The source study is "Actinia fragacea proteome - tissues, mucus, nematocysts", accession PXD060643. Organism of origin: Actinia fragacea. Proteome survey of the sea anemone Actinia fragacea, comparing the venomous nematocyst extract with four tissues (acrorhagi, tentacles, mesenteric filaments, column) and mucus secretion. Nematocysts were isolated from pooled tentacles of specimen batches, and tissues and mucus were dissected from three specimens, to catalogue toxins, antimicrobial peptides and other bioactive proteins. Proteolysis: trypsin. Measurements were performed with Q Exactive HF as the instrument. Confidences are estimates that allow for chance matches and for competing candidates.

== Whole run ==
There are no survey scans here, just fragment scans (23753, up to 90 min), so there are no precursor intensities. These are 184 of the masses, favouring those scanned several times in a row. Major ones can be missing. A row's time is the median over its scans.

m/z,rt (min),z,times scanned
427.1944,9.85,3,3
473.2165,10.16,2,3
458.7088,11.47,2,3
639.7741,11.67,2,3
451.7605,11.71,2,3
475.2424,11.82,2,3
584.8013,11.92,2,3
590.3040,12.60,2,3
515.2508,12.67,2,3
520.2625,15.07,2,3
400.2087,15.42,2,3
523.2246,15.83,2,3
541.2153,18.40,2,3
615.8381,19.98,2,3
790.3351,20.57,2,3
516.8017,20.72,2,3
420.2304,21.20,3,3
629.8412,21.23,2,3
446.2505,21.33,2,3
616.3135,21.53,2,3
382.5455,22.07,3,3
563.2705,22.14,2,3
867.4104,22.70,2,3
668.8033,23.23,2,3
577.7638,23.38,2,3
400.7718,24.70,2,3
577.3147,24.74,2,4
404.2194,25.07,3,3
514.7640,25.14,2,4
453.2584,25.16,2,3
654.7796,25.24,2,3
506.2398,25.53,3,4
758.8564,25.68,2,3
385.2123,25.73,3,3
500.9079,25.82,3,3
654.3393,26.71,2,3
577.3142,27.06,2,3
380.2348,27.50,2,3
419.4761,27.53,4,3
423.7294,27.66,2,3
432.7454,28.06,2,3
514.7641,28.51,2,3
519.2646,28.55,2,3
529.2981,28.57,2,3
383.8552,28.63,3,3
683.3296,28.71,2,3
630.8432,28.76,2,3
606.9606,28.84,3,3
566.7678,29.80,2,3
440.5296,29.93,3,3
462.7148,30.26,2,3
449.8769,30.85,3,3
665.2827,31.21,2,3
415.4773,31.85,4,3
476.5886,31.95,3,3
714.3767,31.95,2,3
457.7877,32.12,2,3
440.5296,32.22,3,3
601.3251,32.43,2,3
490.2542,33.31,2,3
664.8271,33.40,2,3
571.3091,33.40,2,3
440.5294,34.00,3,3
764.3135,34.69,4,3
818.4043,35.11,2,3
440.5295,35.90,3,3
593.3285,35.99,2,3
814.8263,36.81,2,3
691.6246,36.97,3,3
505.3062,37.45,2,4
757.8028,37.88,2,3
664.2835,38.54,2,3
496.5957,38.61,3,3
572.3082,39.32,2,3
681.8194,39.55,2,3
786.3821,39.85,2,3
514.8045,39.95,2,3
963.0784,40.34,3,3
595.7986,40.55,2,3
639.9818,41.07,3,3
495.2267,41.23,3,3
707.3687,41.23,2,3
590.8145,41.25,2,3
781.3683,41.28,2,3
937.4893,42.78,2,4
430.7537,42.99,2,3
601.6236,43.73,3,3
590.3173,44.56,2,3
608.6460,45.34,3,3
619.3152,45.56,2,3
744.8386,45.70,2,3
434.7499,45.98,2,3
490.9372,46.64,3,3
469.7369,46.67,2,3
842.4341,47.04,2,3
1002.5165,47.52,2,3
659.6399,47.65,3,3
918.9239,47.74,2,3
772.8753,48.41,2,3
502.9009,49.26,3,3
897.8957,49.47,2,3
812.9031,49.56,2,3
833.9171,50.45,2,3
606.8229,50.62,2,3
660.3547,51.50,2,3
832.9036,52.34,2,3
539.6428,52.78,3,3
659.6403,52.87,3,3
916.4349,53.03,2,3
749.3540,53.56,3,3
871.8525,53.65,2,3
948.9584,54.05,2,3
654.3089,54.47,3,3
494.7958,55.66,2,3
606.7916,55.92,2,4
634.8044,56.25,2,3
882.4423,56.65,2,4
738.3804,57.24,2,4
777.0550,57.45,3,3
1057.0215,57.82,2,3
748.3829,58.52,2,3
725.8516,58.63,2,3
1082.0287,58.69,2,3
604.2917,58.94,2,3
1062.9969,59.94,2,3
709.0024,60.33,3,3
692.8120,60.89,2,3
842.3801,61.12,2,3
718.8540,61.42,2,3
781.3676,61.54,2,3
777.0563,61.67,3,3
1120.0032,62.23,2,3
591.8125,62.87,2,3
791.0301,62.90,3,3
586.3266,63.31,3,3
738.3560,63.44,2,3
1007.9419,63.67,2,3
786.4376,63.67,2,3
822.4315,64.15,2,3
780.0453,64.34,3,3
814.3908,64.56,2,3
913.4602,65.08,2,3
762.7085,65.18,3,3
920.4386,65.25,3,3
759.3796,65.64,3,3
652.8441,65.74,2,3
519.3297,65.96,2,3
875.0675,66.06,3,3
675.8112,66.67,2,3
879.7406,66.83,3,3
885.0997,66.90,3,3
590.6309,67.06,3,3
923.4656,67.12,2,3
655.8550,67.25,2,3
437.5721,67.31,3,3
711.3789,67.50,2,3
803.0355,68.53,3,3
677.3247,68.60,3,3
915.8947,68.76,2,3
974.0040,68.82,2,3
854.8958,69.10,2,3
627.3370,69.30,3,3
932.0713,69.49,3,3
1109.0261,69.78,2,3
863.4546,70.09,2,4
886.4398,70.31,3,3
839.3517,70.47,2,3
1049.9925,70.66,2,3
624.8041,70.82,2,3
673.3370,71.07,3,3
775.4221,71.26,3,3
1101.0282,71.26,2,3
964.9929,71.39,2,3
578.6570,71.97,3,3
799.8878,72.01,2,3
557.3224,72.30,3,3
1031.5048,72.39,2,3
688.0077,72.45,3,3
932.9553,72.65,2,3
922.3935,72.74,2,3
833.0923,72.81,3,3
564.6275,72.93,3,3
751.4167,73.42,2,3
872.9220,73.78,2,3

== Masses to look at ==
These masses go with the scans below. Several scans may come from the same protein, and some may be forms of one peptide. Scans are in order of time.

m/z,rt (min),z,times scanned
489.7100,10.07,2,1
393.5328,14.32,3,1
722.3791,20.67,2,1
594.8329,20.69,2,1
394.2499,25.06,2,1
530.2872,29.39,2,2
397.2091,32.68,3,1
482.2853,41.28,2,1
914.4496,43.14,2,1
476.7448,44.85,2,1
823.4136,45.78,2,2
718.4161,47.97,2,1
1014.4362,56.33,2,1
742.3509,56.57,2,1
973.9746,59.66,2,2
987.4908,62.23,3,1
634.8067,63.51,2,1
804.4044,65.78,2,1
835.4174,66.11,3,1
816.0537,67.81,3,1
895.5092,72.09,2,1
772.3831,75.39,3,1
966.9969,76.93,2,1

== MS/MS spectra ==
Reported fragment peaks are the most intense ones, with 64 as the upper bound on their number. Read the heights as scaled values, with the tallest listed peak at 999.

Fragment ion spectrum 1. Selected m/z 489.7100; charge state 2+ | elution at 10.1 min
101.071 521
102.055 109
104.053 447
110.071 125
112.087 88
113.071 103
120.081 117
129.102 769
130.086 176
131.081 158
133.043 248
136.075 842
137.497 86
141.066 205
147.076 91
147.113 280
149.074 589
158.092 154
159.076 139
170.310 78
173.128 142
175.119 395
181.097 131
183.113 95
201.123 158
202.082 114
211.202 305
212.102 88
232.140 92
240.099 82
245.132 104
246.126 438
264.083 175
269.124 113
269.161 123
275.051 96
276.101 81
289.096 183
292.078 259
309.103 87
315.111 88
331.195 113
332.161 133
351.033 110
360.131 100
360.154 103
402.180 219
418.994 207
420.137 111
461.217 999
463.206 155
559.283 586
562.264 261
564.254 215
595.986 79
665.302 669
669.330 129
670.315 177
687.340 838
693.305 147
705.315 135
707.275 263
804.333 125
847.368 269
Hits:
1. MC(cam)QAPSER, 98%
Interpreted peaks: 687.340 = y(6), 559.283 = y(5), 101.071 = imm Q, 104.053 = imm M, 175.119 = y(1), 847.368 = y(7), 292.078 = b(2), 133.043 = imm C(cam), 670.315 = y(6)-NH3, 264.083 = a(2), 158.092 = y(1)-NH3, 669.330 = y(6)-H2O, 420.137 = b(3), 102.055 = imm E, 360.131 = internal C(cam)QA, 112.087 = imm R-NH3
Looks chimeric with: GGSLTTC(cam)QR, 2+, precursor 490.24. Ions: 202.082 = b(3), 463.206 = y(3), 564.254 = y(4), 665.302 = y(5)

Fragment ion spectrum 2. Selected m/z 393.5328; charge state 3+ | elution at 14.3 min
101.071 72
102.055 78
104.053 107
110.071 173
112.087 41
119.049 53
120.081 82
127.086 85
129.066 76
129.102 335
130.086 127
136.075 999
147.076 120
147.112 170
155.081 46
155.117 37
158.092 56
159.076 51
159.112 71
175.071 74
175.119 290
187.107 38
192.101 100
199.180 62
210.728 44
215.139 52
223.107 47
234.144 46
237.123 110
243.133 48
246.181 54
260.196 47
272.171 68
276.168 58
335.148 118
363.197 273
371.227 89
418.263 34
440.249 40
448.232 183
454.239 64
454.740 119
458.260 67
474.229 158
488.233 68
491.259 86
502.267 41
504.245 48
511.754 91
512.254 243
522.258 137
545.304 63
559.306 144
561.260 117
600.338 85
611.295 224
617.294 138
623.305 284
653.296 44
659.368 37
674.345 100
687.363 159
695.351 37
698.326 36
Hits:
1. KLEMDAQSTR, 99%
Interpreted peaks: 175.119 = y(1), 363.197 = y(3), 474.229 = y(4)-NH3, 617.294 = b(5), 237.123 = y(4)-H2O++, 104.053 = imm M, 371.227 = b(3), 491.259 = y(4), 102.055 = imm E, 101.071 = imm Q, 276.168 = y(2), 158.092 = y(1)-NH3, 502.267 = b(4), 112.087 = imm R-NH3

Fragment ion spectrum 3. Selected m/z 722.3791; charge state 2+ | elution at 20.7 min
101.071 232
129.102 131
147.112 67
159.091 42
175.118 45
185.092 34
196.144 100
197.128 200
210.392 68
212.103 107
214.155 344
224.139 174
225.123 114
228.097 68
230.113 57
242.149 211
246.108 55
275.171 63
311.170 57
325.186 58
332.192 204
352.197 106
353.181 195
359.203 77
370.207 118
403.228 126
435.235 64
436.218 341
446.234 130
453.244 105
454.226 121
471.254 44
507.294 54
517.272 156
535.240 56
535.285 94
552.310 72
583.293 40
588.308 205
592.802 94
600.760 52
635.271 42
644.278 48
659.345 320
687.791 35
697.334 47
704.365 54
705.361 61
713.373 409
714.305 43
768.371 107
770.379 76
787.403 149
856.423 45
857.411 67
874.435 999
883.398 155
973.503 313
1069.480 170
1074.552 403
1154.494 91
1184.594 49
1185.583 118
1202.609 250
Hits:
1. QLQTVSQAANAGGAK, 99%
Interpreted peaks: 874.435 = y(10), 713.373 = precursor-H2O++, 1074.552 = y(12), 214.155 = a(2), 659.345 = y(8), 973.503 = y(11), 1202.609 = y(13), 101.071 = a(1), 242.149 = b(2), 588.308 = y(7), 332.192 = y(4), 353.181 = b(3)-NH3, 224.139 = b(2)-H2O, 517.272 = y(6), 787.403 = y(9), 129.102 = y(1)-H2O, 403.228 = y(5), 454.226 = b(4)-NH3, 370.207 = b(3), 1185.583 = y(13)-NH3, 225.123 = b(2)-NH3, 212.103 = internal QT-H2O, 352.197 = b(3)-H2O, 453.244 = b(4)-H2O, 592.802 = y(13)-H2O++, 770.379 = y(9)-NH3, 552.310 = b(5)-H2O, 857.411 = y(10)-NH3, 147.112 = y(1), 275.171 = y(3), 230.113 = internal QT, 1184.594 = y(13)-H2O, 856.423 = y(10)-H2O, 471.254 = b(4)

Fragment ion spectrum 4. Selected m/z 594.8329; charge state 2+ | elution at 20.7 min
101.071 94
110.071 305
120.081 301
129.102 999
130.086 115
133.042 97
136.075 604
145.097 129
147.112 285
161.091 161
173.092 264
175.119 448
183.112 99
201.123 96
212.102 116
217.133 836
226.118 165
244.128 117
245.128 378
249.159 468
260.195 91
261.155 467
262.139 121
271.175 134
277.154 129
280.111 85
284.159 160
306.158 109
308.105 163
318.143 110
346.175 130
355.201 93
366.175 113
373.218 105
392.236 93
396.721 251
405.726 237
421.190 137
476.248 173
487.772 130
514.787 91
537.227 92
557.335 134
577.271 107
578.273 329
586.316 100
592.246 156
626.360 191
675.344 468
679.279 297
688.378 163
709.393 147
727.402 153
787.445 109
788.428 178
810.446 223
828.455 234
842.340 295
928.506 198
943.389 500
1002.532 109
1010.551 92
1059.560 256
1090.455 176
Hits:
1. KGSQVMAITPR via the M+1 peak, 90%
Interpreted peaks: 175.119 = y(1), 1059.560 = y(10), 688.378 = y(6), 557.335 = y(5), 1002.532 = y(9), 787.445 = y(7), 373.218 = y(3), 101.071 = imm Q

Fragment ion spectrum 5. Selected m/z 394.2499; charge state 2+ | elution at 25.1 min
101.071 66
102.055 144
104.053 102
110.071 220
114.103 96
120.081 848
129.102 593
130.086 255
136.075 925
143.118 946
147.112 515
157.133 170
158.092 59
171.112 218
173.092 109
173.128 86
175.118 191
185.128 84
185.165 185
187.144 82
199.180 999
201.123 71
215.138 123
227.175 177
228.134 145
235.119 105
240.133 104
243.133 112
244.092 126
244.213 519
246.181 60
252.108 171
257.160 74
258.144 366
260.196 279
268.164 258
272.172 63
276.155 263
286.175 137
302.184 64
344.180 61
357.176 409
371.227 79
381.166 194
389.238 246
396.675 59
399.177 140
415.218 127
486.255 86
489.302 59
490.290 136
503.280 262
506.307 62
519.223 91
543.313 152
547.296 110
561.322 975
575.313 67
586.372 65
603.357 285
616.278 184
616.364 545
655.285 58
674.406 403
Hits:
1. IIATLEK, 98%
Interpreted peaks: 199.180 = a(2), 561.322 = y(5), 129.102 = y(1)-H2O, 147.112 = y(1), 674.406 = y(6), 258.144 = y(2)-H2O, 276.155 = y(2), 268.164 = internal IAT-H2O, 130.086 = y(1)-NH3, 389.238 = y(3), 227.175 = b(2), 543.313 = y(5)-H2O, 102.055 = imm E, 286.175 = internal IAT, 490.290 = y(4), 415.218 = internal ATLE, 371.227 = y(3)-H2O, 344.180 = internal TLE

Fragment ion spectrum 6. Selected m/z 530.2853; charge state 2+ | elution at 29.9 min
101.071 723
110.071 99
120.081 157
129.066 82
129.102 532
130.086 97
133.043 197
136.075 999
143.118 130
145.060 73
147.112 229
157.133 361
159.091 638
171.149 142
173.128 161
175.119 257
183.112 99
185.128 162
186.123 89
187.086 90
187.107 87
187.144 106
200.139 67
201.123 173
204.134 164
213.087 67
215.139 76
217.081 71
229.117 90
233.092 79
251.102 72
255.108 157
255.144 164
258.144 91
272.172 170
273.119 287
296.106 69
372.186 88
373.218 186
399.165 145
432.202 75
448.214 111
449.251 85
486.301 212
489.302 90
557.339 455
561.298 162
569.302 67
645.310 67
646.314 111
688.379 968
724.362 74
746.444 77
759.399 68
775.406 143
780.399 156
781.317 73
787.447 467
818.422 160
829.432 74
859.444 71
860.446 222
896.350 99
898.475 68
Hits:
1. GSQVMAITPR, 99%
Interpreted peaks: 688.379 = y(6), 101.071 = imm Q, 787.447 = y(7), 557.339 = y(5), 273.119 = b(3), 175.119 = y(1), 486.301 = y(4), 373.218 = y(3), 272.172 = y(2), 255.144 = y(2)-NH3, 255.108 = b(3)-H2O, 372.186 = b(4), 449.251 = y(8)-H2O++, 145.060 = b(2), 898.475 = y(8)-NH3

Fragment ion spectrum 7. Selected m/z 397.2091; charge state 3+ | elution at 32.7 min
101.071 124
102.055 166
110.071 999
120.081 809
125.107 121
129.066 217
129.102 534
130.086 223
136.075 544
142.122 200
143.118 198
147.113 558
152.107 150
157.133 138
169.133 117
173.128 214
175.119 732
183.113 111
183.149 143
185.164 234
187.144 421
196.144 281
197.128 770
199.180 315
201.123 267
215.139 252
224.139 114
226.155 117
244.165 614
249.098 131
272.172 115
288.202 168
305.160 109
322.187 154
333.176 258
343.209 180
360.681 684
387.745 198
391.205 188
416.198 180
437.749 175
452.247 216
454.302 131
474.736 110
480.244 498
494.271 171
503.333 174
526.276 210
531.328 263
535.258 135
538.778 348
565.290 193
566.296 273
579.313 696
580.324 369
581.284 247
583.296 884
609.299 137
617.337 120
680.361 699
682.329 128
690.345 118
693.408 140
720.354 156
Hits:
1. QIVEHGGFFR, 99%
Interpreted peaks: 110.071 = imm H, 583.296 = y(5), 120.081 = imm F, 175.119 = y(1), 360.681 = y(6)++, 452.247 = b(4)-H2O, 526.276 = y(4), 391.205 = precursor-H2O+++, 416.198 = y(7)-H2O++, 102.055 = imm E, 720.354 = y(6), 322.187 = y(2), 101.071 = a(1), 224.139 = b(2)-H2O, 474.736 = y(8)++, 305.160 = y(2)-NH3

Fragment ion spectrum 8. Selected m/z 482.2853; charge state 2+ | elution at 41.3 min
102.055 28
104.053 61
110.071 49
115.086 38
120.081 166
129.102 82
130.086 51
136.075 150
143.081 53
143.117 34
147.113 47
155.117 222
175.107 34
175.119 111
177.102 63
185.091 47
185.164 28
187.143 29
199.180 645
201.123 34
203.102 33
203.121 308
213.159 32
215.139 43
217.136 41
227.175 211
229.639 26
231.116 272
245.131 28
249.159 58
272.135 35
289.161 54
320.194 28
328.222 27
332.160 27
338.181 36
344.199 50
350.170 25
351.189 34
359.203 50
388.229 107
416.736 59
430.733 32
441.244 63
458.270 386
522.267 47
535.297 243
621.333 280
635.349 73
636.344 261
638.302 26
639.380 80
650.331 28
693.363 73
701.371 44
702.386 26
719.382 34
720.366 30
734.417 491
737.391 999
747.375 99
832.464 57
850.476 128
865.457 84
Hits:
1. LLTTFVNR, 99%
Interpreted peaks: 737.391 = y(6), 199.180 = a(2), 636.344 = y(5), 535.297 = y(4), 227.175 = b(2), 120.081 = imm F, 850.476 = y(7), 175.119 = y(1), 388.229 = y(3), 416.736 = y(7)-H2O++, 832.464 = y(7)-H2O, 289.161 = y(2), 185.091 = internal TT-H2O, 215.139 = internal LT, 272.135 = y(2)-NH3, 175.107 = internal TT-CO, 719.382 = y(6)-H2O, 203.102 = internal TT, 720.366 = y(6)-NH3, 187.143 = internal LT-CO, 328.222 = b(3), 332.160 = internal TTF-H2O, 350.170 = internal TTF

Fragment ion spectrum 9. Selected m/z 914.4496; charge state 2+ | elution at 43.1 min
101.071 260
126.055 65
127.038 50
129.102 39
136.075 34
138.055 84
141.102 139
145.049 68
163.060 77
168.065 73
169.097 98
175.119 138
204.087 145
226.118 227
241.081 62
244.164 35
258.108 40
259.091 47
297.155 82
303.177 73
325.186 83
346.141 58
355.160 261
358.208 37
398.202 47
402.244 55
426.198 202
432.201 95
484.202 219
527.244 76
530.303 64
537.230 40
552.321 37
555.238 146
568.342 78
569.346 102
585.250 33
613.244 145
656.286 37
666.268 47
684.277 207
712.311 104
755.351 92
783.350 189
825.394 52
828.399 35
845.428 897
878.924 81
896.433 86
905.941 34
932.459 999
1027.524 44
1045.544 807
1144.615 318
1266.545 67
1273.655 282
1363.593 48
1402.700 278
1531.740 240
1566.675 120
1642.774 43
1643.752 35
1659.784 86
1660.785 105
Hits:
1. APQEEEVLSPSMQVQR, 99%
Interpreted peaks: 932.459 = y(8), 845.428 = y(7), 1045.544 = y(9), 1144.615 = y(10), 1273.655 = y(11), 1402.700 = y(12), 355.160 = internal PQE, 101.071 = imm Q, 1531.740 = y(13), 226.118 = internal PQ, 484.202 = internal PQEE, 684.277 = b(6), 426.198 = b(4), 783.350 = b(7), 555.238 = b(5), 613.244 = internal PQEEE, 141.102 = a(2), 175.119 = y(1), 1660.785 = y(14) 13C, 712.311 = internal PQEEEV, 169.097 = b(2), 755.351 = a(7), 1659.784 = y(14), 896.433 = b(8), 297.155 = b(3), 878.924 = y(15)++, 527.244 = a(5), 303.177 = y(2), 530.303 = y(4), 241.081 = internal EE-H2O, 402.244 = y(3), 259.091 = internal EE, 398.202 = a(4), 666.268 = b(6)-H2O, 1027.524 = y(9)-H2O, 1642.774 = y(14)-NH3, 537.230 = b(5)-H2O, 258.108 = internal QE, 656.286 = a(6), 828.399 = y(7)-NH3, 905.941 = precursor-NH3++

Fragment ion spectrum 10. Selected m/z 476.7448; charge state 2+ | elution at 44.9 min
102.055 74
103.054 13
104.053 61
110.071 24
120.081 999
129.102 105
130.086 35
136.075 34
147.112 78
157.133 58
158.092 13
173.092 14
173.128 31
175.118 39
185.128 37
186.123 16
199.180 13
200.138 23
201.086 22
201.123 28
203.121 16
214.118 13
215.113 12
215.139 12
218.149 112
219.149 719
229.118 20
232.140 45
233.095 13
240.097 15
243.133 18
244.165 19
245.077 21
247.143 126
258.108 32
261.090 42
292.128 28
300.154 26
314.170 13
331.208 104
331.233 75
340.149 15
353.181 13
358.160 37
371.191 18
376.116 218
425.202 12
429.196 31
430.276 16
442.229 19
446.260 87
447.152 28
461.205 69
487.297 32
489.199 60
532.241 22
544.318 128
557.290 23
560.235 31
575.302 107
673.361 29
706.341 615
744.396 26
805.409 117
Hits:
1. FVMEDLAK, 99%
Interpreted peaks: 120.081 = imm F, 219.149 = a(2), 706.341 = y(6), 376.116 = internal MED, 247.143 = b(2), 805.409 = y(7), 218.149 = y(2), 575.302 = y(5), 129.102 = y(1)-H2O, 446.260 = y(4), 147.112 = y(1), 331.233 = y(3), 102.055 = imm E, 104.053 = imm M, 489.199 = internal MEDL, 157.133 = internal LA-CO, 261.090 = internal ME, 358.160 = internal EDL, 185.128 = internal LA, 130.086 = y(1)-NH3, 429.196 = internal EDLA, 201.123 = y(2)-NH3, 300.154 = internal DLA, 557.290 = y(5)-H2O, 200.138 = y(2)-H2O, 245.077 = internal ED, 229.118 = internal DL, 340.149 = internal EDL-H2O, 233.095 = internal ME-CO

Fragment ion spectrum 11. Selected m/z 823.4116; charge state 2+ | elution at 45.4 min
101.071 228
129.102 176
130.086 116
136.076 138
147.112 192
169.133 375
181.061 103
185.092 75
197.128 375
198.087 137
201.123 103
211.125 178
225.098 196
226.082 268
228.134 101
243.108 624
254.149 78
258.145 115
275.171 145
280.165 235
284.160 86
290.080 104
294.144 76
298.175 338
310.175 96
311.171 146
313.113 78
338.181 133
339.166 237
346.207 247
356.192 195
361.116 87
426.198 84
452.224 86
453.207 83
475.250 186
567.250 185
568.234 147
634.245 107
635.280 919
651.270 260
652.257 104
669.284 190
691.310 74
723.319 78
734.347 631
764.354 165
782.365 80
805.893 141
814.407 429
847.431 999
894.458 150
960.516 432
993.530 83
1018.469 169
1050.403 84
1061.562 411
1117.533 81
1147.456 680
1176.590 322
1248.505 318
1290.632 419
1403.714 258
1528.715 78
Hits:
1. QNLNDTILVC(cam)EAQK, 99%
Interpreted peaks: 847.431 = y(7), 635.280 = y(5), 734.347 = y(6), 243.108 = b(2), 960.516 = y(8), 814.407 = precursor-H2O++, 1290.632 = y(11), 1061.562 = y(9), 1176.590 = y(10), 226.082 = b(2)-NH3, 1403.714 = y(12), 346.207 = y(3), 339.166 = b(3)-NH3, 101.071 = a(1), 225.098 = b(2)-H2O, 356.192 = b(3), 147.112 = y(1), 669.284 = b(6)-NH3, 475.250 = y(4), 567.250 = b(5)-H2O, 129.102 = y(1)-H2O, 894.458 = b(8)-H2O, 568.234 = b(5)-NH3, 275.171 = y(2), 338.181 = b(3)-H2O, 130.086 = y(1)-NH3, 258.145 = y(2)-NH3, 290.080 = internal C(cam)E, 228.134 = internal NL, 361.116 = internal C(cam)EA, 452.224 = b(4)-H2O, 453.207 = b(4)-NH3, 993.530 = b(9)-H2O, 782.365 = b(7)-NH3

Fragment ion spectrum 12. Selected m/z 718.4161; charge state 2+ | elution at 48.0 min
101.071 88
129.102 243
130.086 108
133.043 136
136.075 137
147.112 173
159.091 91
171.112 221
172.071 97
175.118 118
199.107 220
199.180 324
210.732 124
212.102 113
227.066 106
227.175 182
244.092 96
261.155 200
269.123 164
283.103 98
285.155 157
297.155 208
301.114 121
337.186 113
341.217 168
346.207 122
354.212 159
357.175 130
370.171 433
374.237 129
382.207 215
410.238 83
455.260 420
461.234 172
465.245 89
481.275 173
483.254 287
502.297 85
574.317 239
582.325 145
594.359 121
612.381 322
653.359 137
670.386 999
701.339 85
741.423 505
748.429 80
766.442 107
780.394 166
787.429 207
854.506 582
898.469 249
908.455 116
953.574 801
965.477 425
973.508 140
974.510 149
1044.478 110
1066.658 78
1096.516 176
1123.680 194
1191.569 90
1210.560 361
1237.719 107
Hits:
1. TPNGIVLAPAQLNK, 99%
Interpreted peaks: 670.386 = y(6), 953.574 = y(9), 854.506 = y(8), 741.423 = y(7), 370.171 = b(4), 455.260 = a(5), 483.254 = b(5), 129.102 = y(1)-H2O, 171.112 = a(2), 199.107 = b(2), 382.207 = internal PNGI, 297.155 = internal PAQ, 261.155 = y(2), 1123.680 = y(11), 481.275 = internal PNGIV, 147.112 = y(1), 269.123 = internal PNG, 285.155 = a(3), 582.325 = b(6), 653.359 = y(6)-NH3, 374.237 = y(3), 594.359 = internal PNGIVL, 212.102 = internal PN, 130.086 = y(1)-NH3, 766.442 = b(8), 1237.719 = y(12), 172.071 = internal NG, 465.245 = b(5)-H2O, 101.071 = imm Q, 502.297 = y(4), 410.238 = internal PAQL, 748.429 = b(8)-H2O, 1066.658 = y(10)
Looks chimeric with: IINMGQYNLTNR, 2+, precursor 718.87. Ions: 175.118 = y(1), 227.175 = b(2), 341.217 = b(3), 780.394 = y(6), 908.455 = y(7), 965.477 = y(8), 1096.516 = y(9), 1210.560 = y(10)

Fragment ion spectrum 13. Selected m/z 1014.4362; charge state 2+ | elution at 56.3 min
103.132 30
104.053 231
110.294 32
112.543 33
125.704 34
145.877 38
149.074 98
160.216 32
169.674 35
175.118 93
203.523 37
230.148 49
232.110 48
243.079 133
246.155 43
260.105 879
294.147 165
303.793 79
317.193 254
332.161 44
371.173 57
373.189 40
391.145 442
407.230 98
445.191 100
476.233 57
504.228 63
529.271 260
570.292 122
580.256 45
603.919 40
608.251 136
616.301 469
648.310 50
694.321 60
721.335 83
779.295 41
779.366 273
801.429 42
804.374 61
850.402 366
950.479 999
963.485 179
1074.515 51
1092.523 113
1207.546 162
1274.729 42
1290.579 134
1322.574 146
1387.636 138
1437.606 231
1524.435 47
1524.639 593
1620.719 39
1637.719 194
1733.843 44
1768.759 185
Hits:
1. MQMLSDDDELAYSPDAAR, 99%
Interpreted peaks: 260.105 = b(2), 1524.639 = y(14), 616.301 = y(6), 391.145 = b(3), 850.402 = y(8), 779.366 = y(7), 529.271 = y(5), 317.193 = y(3), 104.053 = imm M, 1437.606 = y(13), 1637.719 = y(15), 1768.759 = y(16), 963.485 = y(9), 1207.546 = y(11), 1322.574 = y(12), 243.079 = b(2)-NH3, 1092.523 = y(10), 175.118 = y(1), 504.228 = b(4), 476.233 = a(4), 1074.515 = y(10)-H2O, 232.110 = a(2), 332.161 = internal MLS, 246.155 = y(2), 373.189 = internal QML

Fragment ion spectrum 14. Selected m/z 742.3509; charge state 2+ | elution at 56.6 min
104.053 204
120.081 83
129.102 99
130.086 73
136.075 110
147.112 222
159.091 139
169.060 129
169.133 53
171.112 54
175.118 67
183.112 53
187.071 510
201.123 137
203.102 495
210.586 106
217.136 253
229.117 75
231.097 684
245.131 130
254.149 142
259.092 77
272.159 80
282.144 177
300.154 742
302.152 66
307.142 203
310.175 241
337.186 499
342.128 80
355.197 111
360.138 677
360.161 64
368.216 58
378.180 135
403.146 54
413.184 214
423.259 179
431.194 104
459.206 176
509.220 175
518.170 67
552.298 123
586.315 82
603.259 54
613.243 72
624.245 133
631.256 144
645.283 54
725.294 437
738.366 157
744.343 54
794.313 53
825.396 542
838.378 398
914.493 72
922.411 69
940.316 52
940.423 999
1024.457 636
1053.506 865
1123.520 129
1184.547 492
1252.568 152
Hits:
1. EGLMLDSGEELYK, 99%
Interpreted peaks: 940.423 = y(8), 1053.506 = y(9), 300.154 = b(3), 231.097 = internal EE-CO, 825.396 = y(7), 187.071 = b(2), 1184.547 = y(10), 217.136 = internal LM-CO, 310.175 = y(2), 147.112 = y(1), 413.184 = b(4)-H2O, 104.053 = imm M, 423.259 = y(3), 282.144 = b(3)-H2O, 738.366 = y(6), 201.123 = internal LD-CO, 245.131 = internal LM, 169.060 = b(2)-H2O, 552.298 = y(4), 136.075 = imm Y, 431.194 = b(4), 129.102 = y(1)-H2O, 272.159 = a(3), 259.092 = internal EE, 229.117 = internal LD, 130.086 = y(1)-NH3, 922.411 = y(8)-H2O, 302.152 = internal GLM, 360.161 = internal MLD, 403.146 = internal SGEE, 171.112 = internal GL

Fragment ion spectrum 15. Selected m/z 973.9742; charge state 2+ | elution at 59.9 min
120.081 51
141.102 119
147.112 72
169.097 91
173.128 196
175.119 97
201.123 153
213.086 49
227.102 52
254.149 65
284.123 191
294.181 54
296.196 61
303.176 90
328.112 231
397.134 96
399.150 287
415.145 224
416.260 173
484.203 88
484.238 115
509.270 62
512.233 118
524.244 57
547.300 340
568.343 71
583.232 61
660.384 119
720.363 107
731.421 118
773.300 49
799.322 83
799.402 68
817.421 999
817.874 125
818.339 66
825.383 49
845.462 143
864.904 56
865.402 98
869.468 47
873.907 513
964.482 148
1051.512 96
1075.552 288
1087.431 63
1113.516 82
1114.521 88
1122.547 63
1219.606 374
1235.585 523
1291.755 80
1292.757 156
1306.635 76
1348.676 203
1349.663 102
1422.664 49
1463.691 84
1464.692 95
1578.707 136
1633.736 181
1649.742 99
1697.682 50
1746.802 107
Hits:
1. SLPADDLC(cam)TENAIMLQR, 99%
Interpreted peaks: 1235.585 = y(10), 873.907 = y(15)++, 547.300 = y(4), 1075.552 = y(9), 399.150 = internal PADD, 1348.676 = y(11), 173.128 = a(2), 284.123 = internal PAD, 416.260 = y(3), 201.123 = b(2), 845.462 = y(7), 1578.707 = y(13), 141.102 = internal PA-CO, 660.384 = y(5), 512.233 = internal PADDL, 731.421 = y(6), 484.238 = b(5), 1746.802 = y(15), 1649.742 = y(14), 865.402 = y(15)-NH3++, 175.119 = y(1), 1464.692 = y(12) 13C, 169.097 = internal PA, 303.176 = y(2), 1463.691 = y(12), 864.904 = y(15)-H2O++, 825.383 = y(14)++

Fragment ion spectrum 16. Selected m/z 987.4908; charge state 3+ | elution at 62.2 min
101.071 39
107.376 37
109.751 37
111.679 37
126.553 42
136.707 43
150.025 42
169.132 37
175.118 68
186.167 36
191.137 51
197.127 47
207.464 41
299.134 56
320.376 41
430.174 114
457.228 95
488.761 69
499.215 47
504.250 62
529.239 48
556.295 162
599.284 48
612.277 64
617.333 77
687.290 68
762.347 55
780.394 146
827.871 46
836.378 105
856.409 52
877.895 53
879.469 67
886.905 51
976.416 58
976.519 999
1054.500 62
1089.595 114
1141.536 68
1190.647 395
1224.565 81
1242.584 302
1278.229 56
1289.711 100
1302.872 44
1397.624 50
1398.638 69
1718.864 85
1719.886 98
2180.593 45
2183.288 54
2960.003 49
Hits:
1. WNRVPSDQASTPSNMVTLPVYLNQSR, 99%
Interpreted peaks: 976.519 = y(8), 1190.647 = y(10), 1242.584 = b(11), 556.295 = b(4), 780.394 = y(6), 1089.595 = y(9), 430.174 = internal PSNM, 836.378 = b(15)++, 1289.711 = y(11), 457.228 = b(3), 1718.864 = y(15), 1224.565 = b(11)-H2O, 617.333 = y(5), 488.761 = y(8)++, 175.118 = y(1), 1141.536 = b(10), 879.469 = y(7), 1054.500 = b(9), 504.250 = y(4), 299.134 = internal PSN, 762.347 = b(14)-NH3++, 529.239 = internal PSNMV, 197.127 = internal VP, 499.215 = internal PSDQA, 827.871 = b(15)-NH3++, 101.071 = imm Q, 169.132 = internal VP-CO

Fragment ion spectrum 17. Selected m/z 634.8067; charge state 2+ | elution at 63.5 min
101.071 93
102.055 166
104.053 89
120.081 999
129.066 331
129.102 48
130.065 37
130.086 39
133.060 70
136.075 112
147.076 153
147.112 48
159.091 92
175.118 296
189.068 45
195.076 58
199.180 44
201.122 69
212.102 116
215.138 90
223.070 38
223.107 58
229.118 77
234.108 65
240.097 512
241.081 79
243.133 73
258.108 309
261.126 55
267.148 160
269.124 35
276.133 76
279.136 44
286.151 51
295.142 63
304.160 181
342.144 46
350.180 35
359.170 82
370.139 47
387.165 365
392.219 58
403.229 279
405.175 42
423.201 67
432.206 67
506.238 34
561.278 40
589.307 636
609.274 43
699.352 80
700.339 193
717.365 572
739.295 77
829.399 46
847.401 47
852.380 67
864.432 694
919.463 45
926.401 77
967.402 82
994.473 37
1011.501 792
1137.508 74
Hits:
1. EQFFQWVER, 99%
Interpreted peaks: 120.081 = imm F, 1011.501 = y(7), 864.432 = y(6), 589.307 = y(4), 717.365 = y(5), 240.097 = b(2)-H2O, 387.165 = b(3)-H2O, 258.108 = b(2), 175.118 = y(1), 403.229 = y(3), 700.339 = y(5)-NH3, 304.160 = y(2), 102.055 = a(1), 267.148 = internal FF-CO, 101.071 = imm Q, 159.091 = imm W, 699.352 = y(5)-H2O, 241.081 = b(2)-NH3, 229.118 = internal VE, 276.133 = internal QF, 201.122 = internal VE-CO, 423.201 = internal QFF, 295.142 = internal FF, 286.151 = y(2)-H2O, 847.401 = y(6)-NH3, 405.175 = b(3), 561.278 = y(8)-H2O++, 994.473 = y(7)-NH3, 350.180 = y(5)-H2O++

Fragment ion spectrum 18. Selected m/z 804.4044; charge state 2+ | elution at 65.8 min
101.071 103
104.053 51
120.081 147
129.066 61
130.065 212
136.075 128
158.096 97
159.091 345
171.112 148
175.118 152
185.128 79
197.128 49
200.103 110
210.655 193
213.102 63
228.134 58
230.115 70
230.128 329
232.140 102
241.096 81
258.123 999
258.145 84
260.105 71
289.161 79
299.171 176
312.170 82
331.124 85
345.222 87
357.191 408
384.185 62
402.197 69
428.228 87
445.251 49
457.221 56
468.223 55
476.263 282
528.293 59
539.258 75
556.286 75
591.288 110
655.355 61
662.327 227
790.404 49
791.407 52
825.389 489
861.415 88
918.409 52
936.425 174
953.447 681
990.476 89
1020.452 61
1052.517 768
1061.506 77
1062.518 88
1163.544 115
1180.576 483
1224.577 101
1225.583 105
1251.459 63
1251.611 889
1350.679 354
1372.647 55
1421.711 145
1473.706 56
Hits:
1. WAVAQVQYADMLGR, 99%
Interpreted peaks: 258.123 = b(2), 1251.611 = y(11), 1052.517 = y(9), 953.447 = y(8), 825.389 = y(7), 1180.576 = y(10), 357.191 = b(3), 1350.679 = y(12), 159.091 = imm W, 230.128 = a(2), 476.263 = y(4), 662.327 = y(6), 299.171 = internal VAQ, 936.425 = y(8)-NH3, 175.118 = y(1), 171.112 = internal AV, 1421.711 = y(13), 136.075 = imm Y, 1163.544 = y(10)-NH3, 591.288 = y(5), 200.103 = internal AQ, 101.071 = imm Q, 232.140 = y(2), 428.228 = b(4), 345.222 = y(3), 556.286 = b(5), 539.258 = b(5)-NH3, 655.355 = b(6), 528.293 = a(5), 228.134 = internal QV, 468.223 = y(8)-H2O++, 104.053 = imm M

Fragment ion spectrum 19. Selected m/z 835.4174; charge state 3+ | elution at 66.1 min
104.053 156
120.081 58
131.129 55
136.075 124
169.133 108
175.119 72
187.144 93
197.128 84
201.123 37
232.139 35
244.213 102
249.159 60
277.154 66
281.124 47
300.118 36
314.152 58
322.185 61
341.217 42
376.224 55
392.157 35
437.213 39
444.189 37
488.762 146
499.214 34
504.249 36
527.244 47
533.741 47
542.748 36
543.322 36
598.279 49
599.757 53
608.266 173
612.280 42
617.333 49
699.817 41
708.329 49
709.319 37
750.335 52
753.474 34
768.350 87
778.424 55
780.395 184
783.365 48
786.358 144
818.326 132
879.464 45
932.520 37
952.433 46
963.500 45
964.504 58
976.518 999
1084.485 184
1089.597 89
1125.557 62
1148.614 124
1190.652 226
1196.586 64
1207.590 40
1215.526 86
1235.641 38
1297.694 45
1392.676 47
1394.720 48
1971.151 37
Compared with scan 16, the neutral mass is about 456.22 Da lighter. Recurring here: that scan's y(4), y(5), y(6), y(7), y(8), y(8)++, y(9) and y(10). Moved by the same mass: that scan's b(9) to 598.279 (b(6) here), b(11) to 786.358 (b(8) here).
Hits:
1. VPSDQASTPSNMVTLPVYLNQSR, 98%
Interpreted peaks: 976.518 = y(8), 1190.652 = y(10), 780.395 = y(6), 1084.485 = b(11), 104.053 = imm M, 488.762 = y(8)++, 786.358 = b(8), 136.075 = imm Y, 169.133 = a(2), 1089.597 = y(9), 768.350 = b(8)-H2O, 1215.526 = b(12), 197.128 = b(2), 175.119 = y(1), 277.154 = internal YL, 249.159 = internal YL-CO, 376.224 = internal VYL, 617.333 = y(5), 598.279 = b(6), 527.244 = b(5), 952.433 = b(10)-H2O, 879.464 = y(7), 201.123 = internal VT, 300.118 = internal PSD, 504.249 = y(4), 499.214 = internal PSDQA

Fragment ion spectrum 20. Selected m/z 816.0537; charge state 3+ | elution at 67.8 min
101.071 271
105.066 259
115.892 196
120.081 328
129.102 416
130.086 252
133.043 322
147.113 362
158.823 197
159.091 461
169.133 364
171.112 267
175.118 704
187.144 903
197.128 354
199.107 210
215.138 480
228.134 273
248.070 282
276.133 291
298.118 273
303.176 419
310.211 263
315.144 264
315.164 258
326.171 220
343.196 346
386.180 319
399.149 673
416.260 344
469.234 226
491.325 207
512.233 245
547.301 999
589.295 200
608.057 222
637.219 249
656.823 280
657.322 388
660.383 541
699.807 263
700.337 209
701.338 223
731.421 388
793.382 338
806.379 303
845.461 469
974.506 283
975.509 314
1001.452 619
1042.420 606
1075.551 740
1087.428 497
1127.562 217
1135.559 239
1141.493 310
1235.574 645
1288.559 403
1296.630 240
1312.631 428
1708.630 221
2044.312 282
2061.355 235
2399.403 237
Relative to scan 15, the neutral mass is about 499.21 Da heavier. Recurring here: scan 15's y(2), y(3), y(4), y(5), y(6), y(7), y(9) and y(10). Moved by the same mass: scan 15's b(2) to 700.337 (b(6) here).
Hits:
1. WQANSLPADDLC(cam)TENAIMLQR, 99%
Interpreted peaks: 547.301 = y(4), 1075.551 = y(9), 175.118 = y(1), 399.149 = internal PADD, 1235.574 = y(10), 660.383 = y(5), 845.461 = y(7), 159.091 = imm W, 303.176 = y(2), 731.421 = y(6), 416.260 = y(3), 133.043 = imm C(cam), 386.180 = b(3), 975.509 = y(8) 13C, 974.506 = y(8), 298.118 = b(2)-NH3, 101.071 = imm Q, 315.144 = b(2), 315.164 = internal NSL, 512.233 = internal PADDL, 700.337 = b(6)

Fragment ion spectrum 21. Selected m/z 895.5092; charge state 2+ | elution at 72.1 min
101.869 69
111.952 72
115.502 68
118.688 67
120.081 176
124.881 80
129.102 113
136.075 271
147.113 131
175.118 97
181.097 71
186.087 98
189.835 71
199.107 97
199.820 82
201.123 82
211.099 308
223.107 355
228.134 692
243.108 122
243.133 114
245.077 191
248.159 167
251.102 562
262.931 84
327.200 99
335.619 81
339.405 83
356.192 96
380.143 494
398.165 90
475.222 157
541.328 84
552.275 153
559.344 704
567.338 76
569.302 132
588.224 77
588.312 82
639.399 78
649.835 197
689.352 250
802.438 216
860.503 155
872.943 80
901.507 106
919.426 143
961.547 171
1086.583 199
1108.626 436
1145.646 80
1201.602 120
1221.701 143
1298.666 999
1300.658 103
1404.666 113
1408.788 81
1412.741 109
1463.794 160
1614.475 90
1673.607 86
Hits:
1. LNVGGQIFTTSLPTLTK, 99%
Interpreted peaks: 559.344 = y(5), 228.134 = b(2), 1108.626 = y(10), 120.081 = imm F, 961.547 = y(9), 248.159 = y(2), 1463.794 = y(14), 860.503 = y(8), 552.275 = b(6)-NH3, 1221.701 = y(11), 569.302 = b(6), 147.113 = y(1), 243.108 = internal GGQ, 129.102 = y(1)-H2O, 1412.741 = b(14)-NH3, 327.200 = b(3), 356.192 = internal GGQI, 541.328 = y(5)-H2O

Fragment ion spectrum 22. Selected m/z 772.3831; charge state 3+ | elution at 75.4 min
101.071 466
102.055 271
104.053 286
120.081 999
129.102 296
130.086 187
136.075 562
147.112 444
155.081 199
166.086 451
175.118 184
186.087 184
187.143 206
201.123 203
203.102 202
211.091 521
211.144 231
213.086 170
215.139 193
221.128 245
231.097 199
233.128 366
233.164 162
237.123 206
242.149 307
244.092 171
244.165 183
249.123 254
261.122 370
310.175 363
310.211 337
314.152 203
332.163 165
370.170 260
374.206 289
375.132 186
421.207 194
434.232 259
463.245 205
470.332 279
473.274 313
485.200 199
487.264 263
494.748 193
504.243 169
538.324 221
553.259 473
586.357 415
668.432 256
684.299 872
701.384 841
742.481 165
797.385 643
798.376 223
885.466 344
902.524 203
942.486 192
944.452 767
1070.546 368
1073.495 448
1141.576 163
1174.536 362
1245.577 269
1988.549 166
Hits:
1. YPLVIDPSGQATEFIMNEYK, 98%
Interpreted peaks: 120.081 = imm F, 684.299 = y(5), 701.384 = b(6), 944.452 = y(7), 797.385 = y(6), 136.075 = imm Y, 553.259 = y(4), 101.071 = imm Q, 1073.495 = y(8), 147.112 = y(1), 586.357 = b(5), 261.122 = b(2), 1070.546 = b(10), 233.128 = a(2), 310.175 = y(2), 1174.536 = y(9), 885.466 = b(8), 310.211 = internal PLV, 473.274 = b(4), 129.102 = y(1)-H2O, 374.206 = b(3), 104.053 = imm M, 102.055 = imm E, 1245.577 = y(10), 370.170 = internal PSGQ, 211.144 = internal PL, 538.324 = internal PLVID, 203.102 = internal TE-CO, 231.097 = internal TE, 421.207 = y(3)-H2O, 942.486 = b(9), 130.086 = y(1)-NH3, 375.132 = internal MNE, 186.087 = internal GQ, 244.092 = internal NE, 213.086 = internal DP, 1141.576 = b(11)

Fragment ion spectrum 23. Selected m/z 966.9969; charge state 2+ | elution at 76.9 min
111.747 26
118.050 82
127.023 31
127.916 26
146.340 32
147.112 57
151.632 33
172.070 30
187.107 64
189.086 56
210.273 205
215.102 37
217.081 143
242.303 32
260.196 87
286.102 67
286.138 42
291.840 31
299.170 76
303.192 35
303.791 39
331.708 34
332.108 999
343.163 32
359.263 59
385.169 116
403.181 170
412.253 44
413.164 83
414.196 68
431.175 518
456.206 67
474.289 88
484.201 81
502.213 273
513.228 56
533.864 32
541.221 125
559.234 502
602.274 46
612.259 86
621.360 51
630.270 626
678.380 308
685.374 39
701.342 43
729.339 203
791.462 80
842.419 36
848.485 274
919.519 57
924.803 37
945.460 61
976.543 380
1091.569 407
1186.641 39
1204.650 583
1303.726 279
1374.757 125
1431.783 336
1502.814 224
Hits:
1. (ac)-ADNLSSVITVDTVNPAFK, 50%
Interpreted peaks: 630.270 = b(6), 1204.650 = y(11), 1091.569 = y(10), 1303.726 = y(12), 729.339 = b(7), 612.259 = b(6)-H2O, 456.206 = b(4), 147.112 = y(1), 602.274 = a(6), 701.342 = a(7), 1186.641 = y(11)-H2O, 842.419 = b(8), 343.163 = internal DNL

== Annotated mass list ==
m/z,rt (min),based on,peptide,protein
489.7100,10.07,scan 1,MC(cam)QAPSER,"Dynein heavy chain, cytoplasmic (A0A6P8I8B9)"
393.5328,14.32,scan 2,KLEMDAQSTR,"Dynein heavy chain, cytoplasmic (A0A6P8I8B9)"
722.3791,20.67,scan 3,QLQTVSQAANAGGAK,"Dynein heavy chain, cytoplasmic (A0A6P8I8B9)"
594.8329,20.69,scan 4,KGSQVMAITPR via the M+1 peak,"Dynein heavy chain, cytoplasmic (A0A6P8I8B9)"
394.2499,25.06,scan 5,IIATLEK,"Dynein heavy chain, cytoplasmic (A0A6P8I8B9)"
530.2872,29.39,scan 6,GSQVMAITPR,"Dynein heavy chain, cytoplasmic (A0A6P8I8B9)"
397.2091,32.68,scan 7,QIVEHGGFFR,"Dynein heavy chain, cytoplasmic (A0A6P8I8B9)"
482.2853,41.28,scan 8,LLTTFVNR,"Dynein heavy chain, cytoplasmic (A0A6P8I8B9)"
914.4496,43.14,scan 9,APQEEEVLSPSMQVQR,"Dynein heavy chain, cytoplasmic (A0A6P8I8B9)"
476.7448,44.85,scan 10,FVMEDLAK,"Dynein heavy chain, cytoplasmic (A0A6P8I8B9)"
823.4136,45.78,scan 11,QNLNDTILVC(cam)EAQK,"Dynein heavy chain, cytoplasmic (A0A6P8I8B9)"
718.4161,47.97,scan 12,TPNGIVLAPAQLNK,"Dynein heavy chain, cytoplasmic (A0A6P8I8B9)"
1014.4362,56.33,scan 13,MQMLSDDDELAYSPDAAR,"Dynein heavy chain, cytoplasmic (A0A6P8I8B9)"
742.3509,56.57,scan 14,EGLMLDSGEELYK,"Dynein heavy chain, cytoplasmic (A0A6P8I8B9)"
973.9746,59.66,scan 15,SLPADDLC(cam)TENAIMLQR,"Dynein heavy chain, cytoplasmic (A0A6P8I8B9)"
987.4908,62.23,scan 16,WNRVPSDQASTPSNMVTLPVYLNQSR,"Dynein heavy chain, cytoplasmic (A0A6P8I8B9)"
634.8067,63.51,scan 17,EQFFQWVER,"Dynein heavy chain, cytoplasmic (A0A6P8I8B9)"
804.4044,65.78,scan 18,WAVAQVQYADMLGR,"Dynein heavy chain, cytoplasmic (A0A6P8I8B9)"
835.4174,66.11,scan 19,VPSDQASTPSNMVTLPVYLNQSR,"Dynein heavy chain, cytoplasmic (A0A6P8I8B9)"
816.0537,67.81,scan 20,WQANSLPADDLC(cam)TENAIMLQR,"Dynein heavy chain, cytoplasmic (A0A6P8I8B9)"
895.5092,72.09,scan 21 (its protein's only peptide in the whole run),LNVGGQIFTTSLPTLTK,Uncharacterized protein LOC116288713 (A0A6P8H7G0) (rests on one peptide)
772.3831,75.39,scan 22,YPLVIDPSGQATEFIMNEYK,"Dynein heavy chain, cytoplasmic (A0A6P8I8B9)"
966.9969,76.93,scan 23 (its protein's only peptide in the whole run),(ac)-ADNLSSVITVDTVNPAFK (uncertain),"alanine transaminase (A0A6P8IBQ0), if the peptide is right (rests on one peptide)"

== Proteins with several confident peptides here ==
- Scans 1, 2, 3, 4, 5, 6, 7, 8, 9, 10, 11, 12, 13, 14, 15, 16, 17, 18, 19, 20 and 22: 21 peptides of Dynein heavy chain, cytoplasmic (LOC116299720, A0A6P8I8B9, Actinia tenebrosa). These scans cover residues 2396-2411, 2638-2651, 2679-2688, 3034-3046, 3158-3168, 3271-3278, 3389-3402, 3412-3421, 3556-3576, 3580-3599, 3760-3766, 4163-4170, 4258-4265, 4298-4306, 4341-4358, 4441-4454, 4500-4514 and 4606-4631 of its 4667 residues.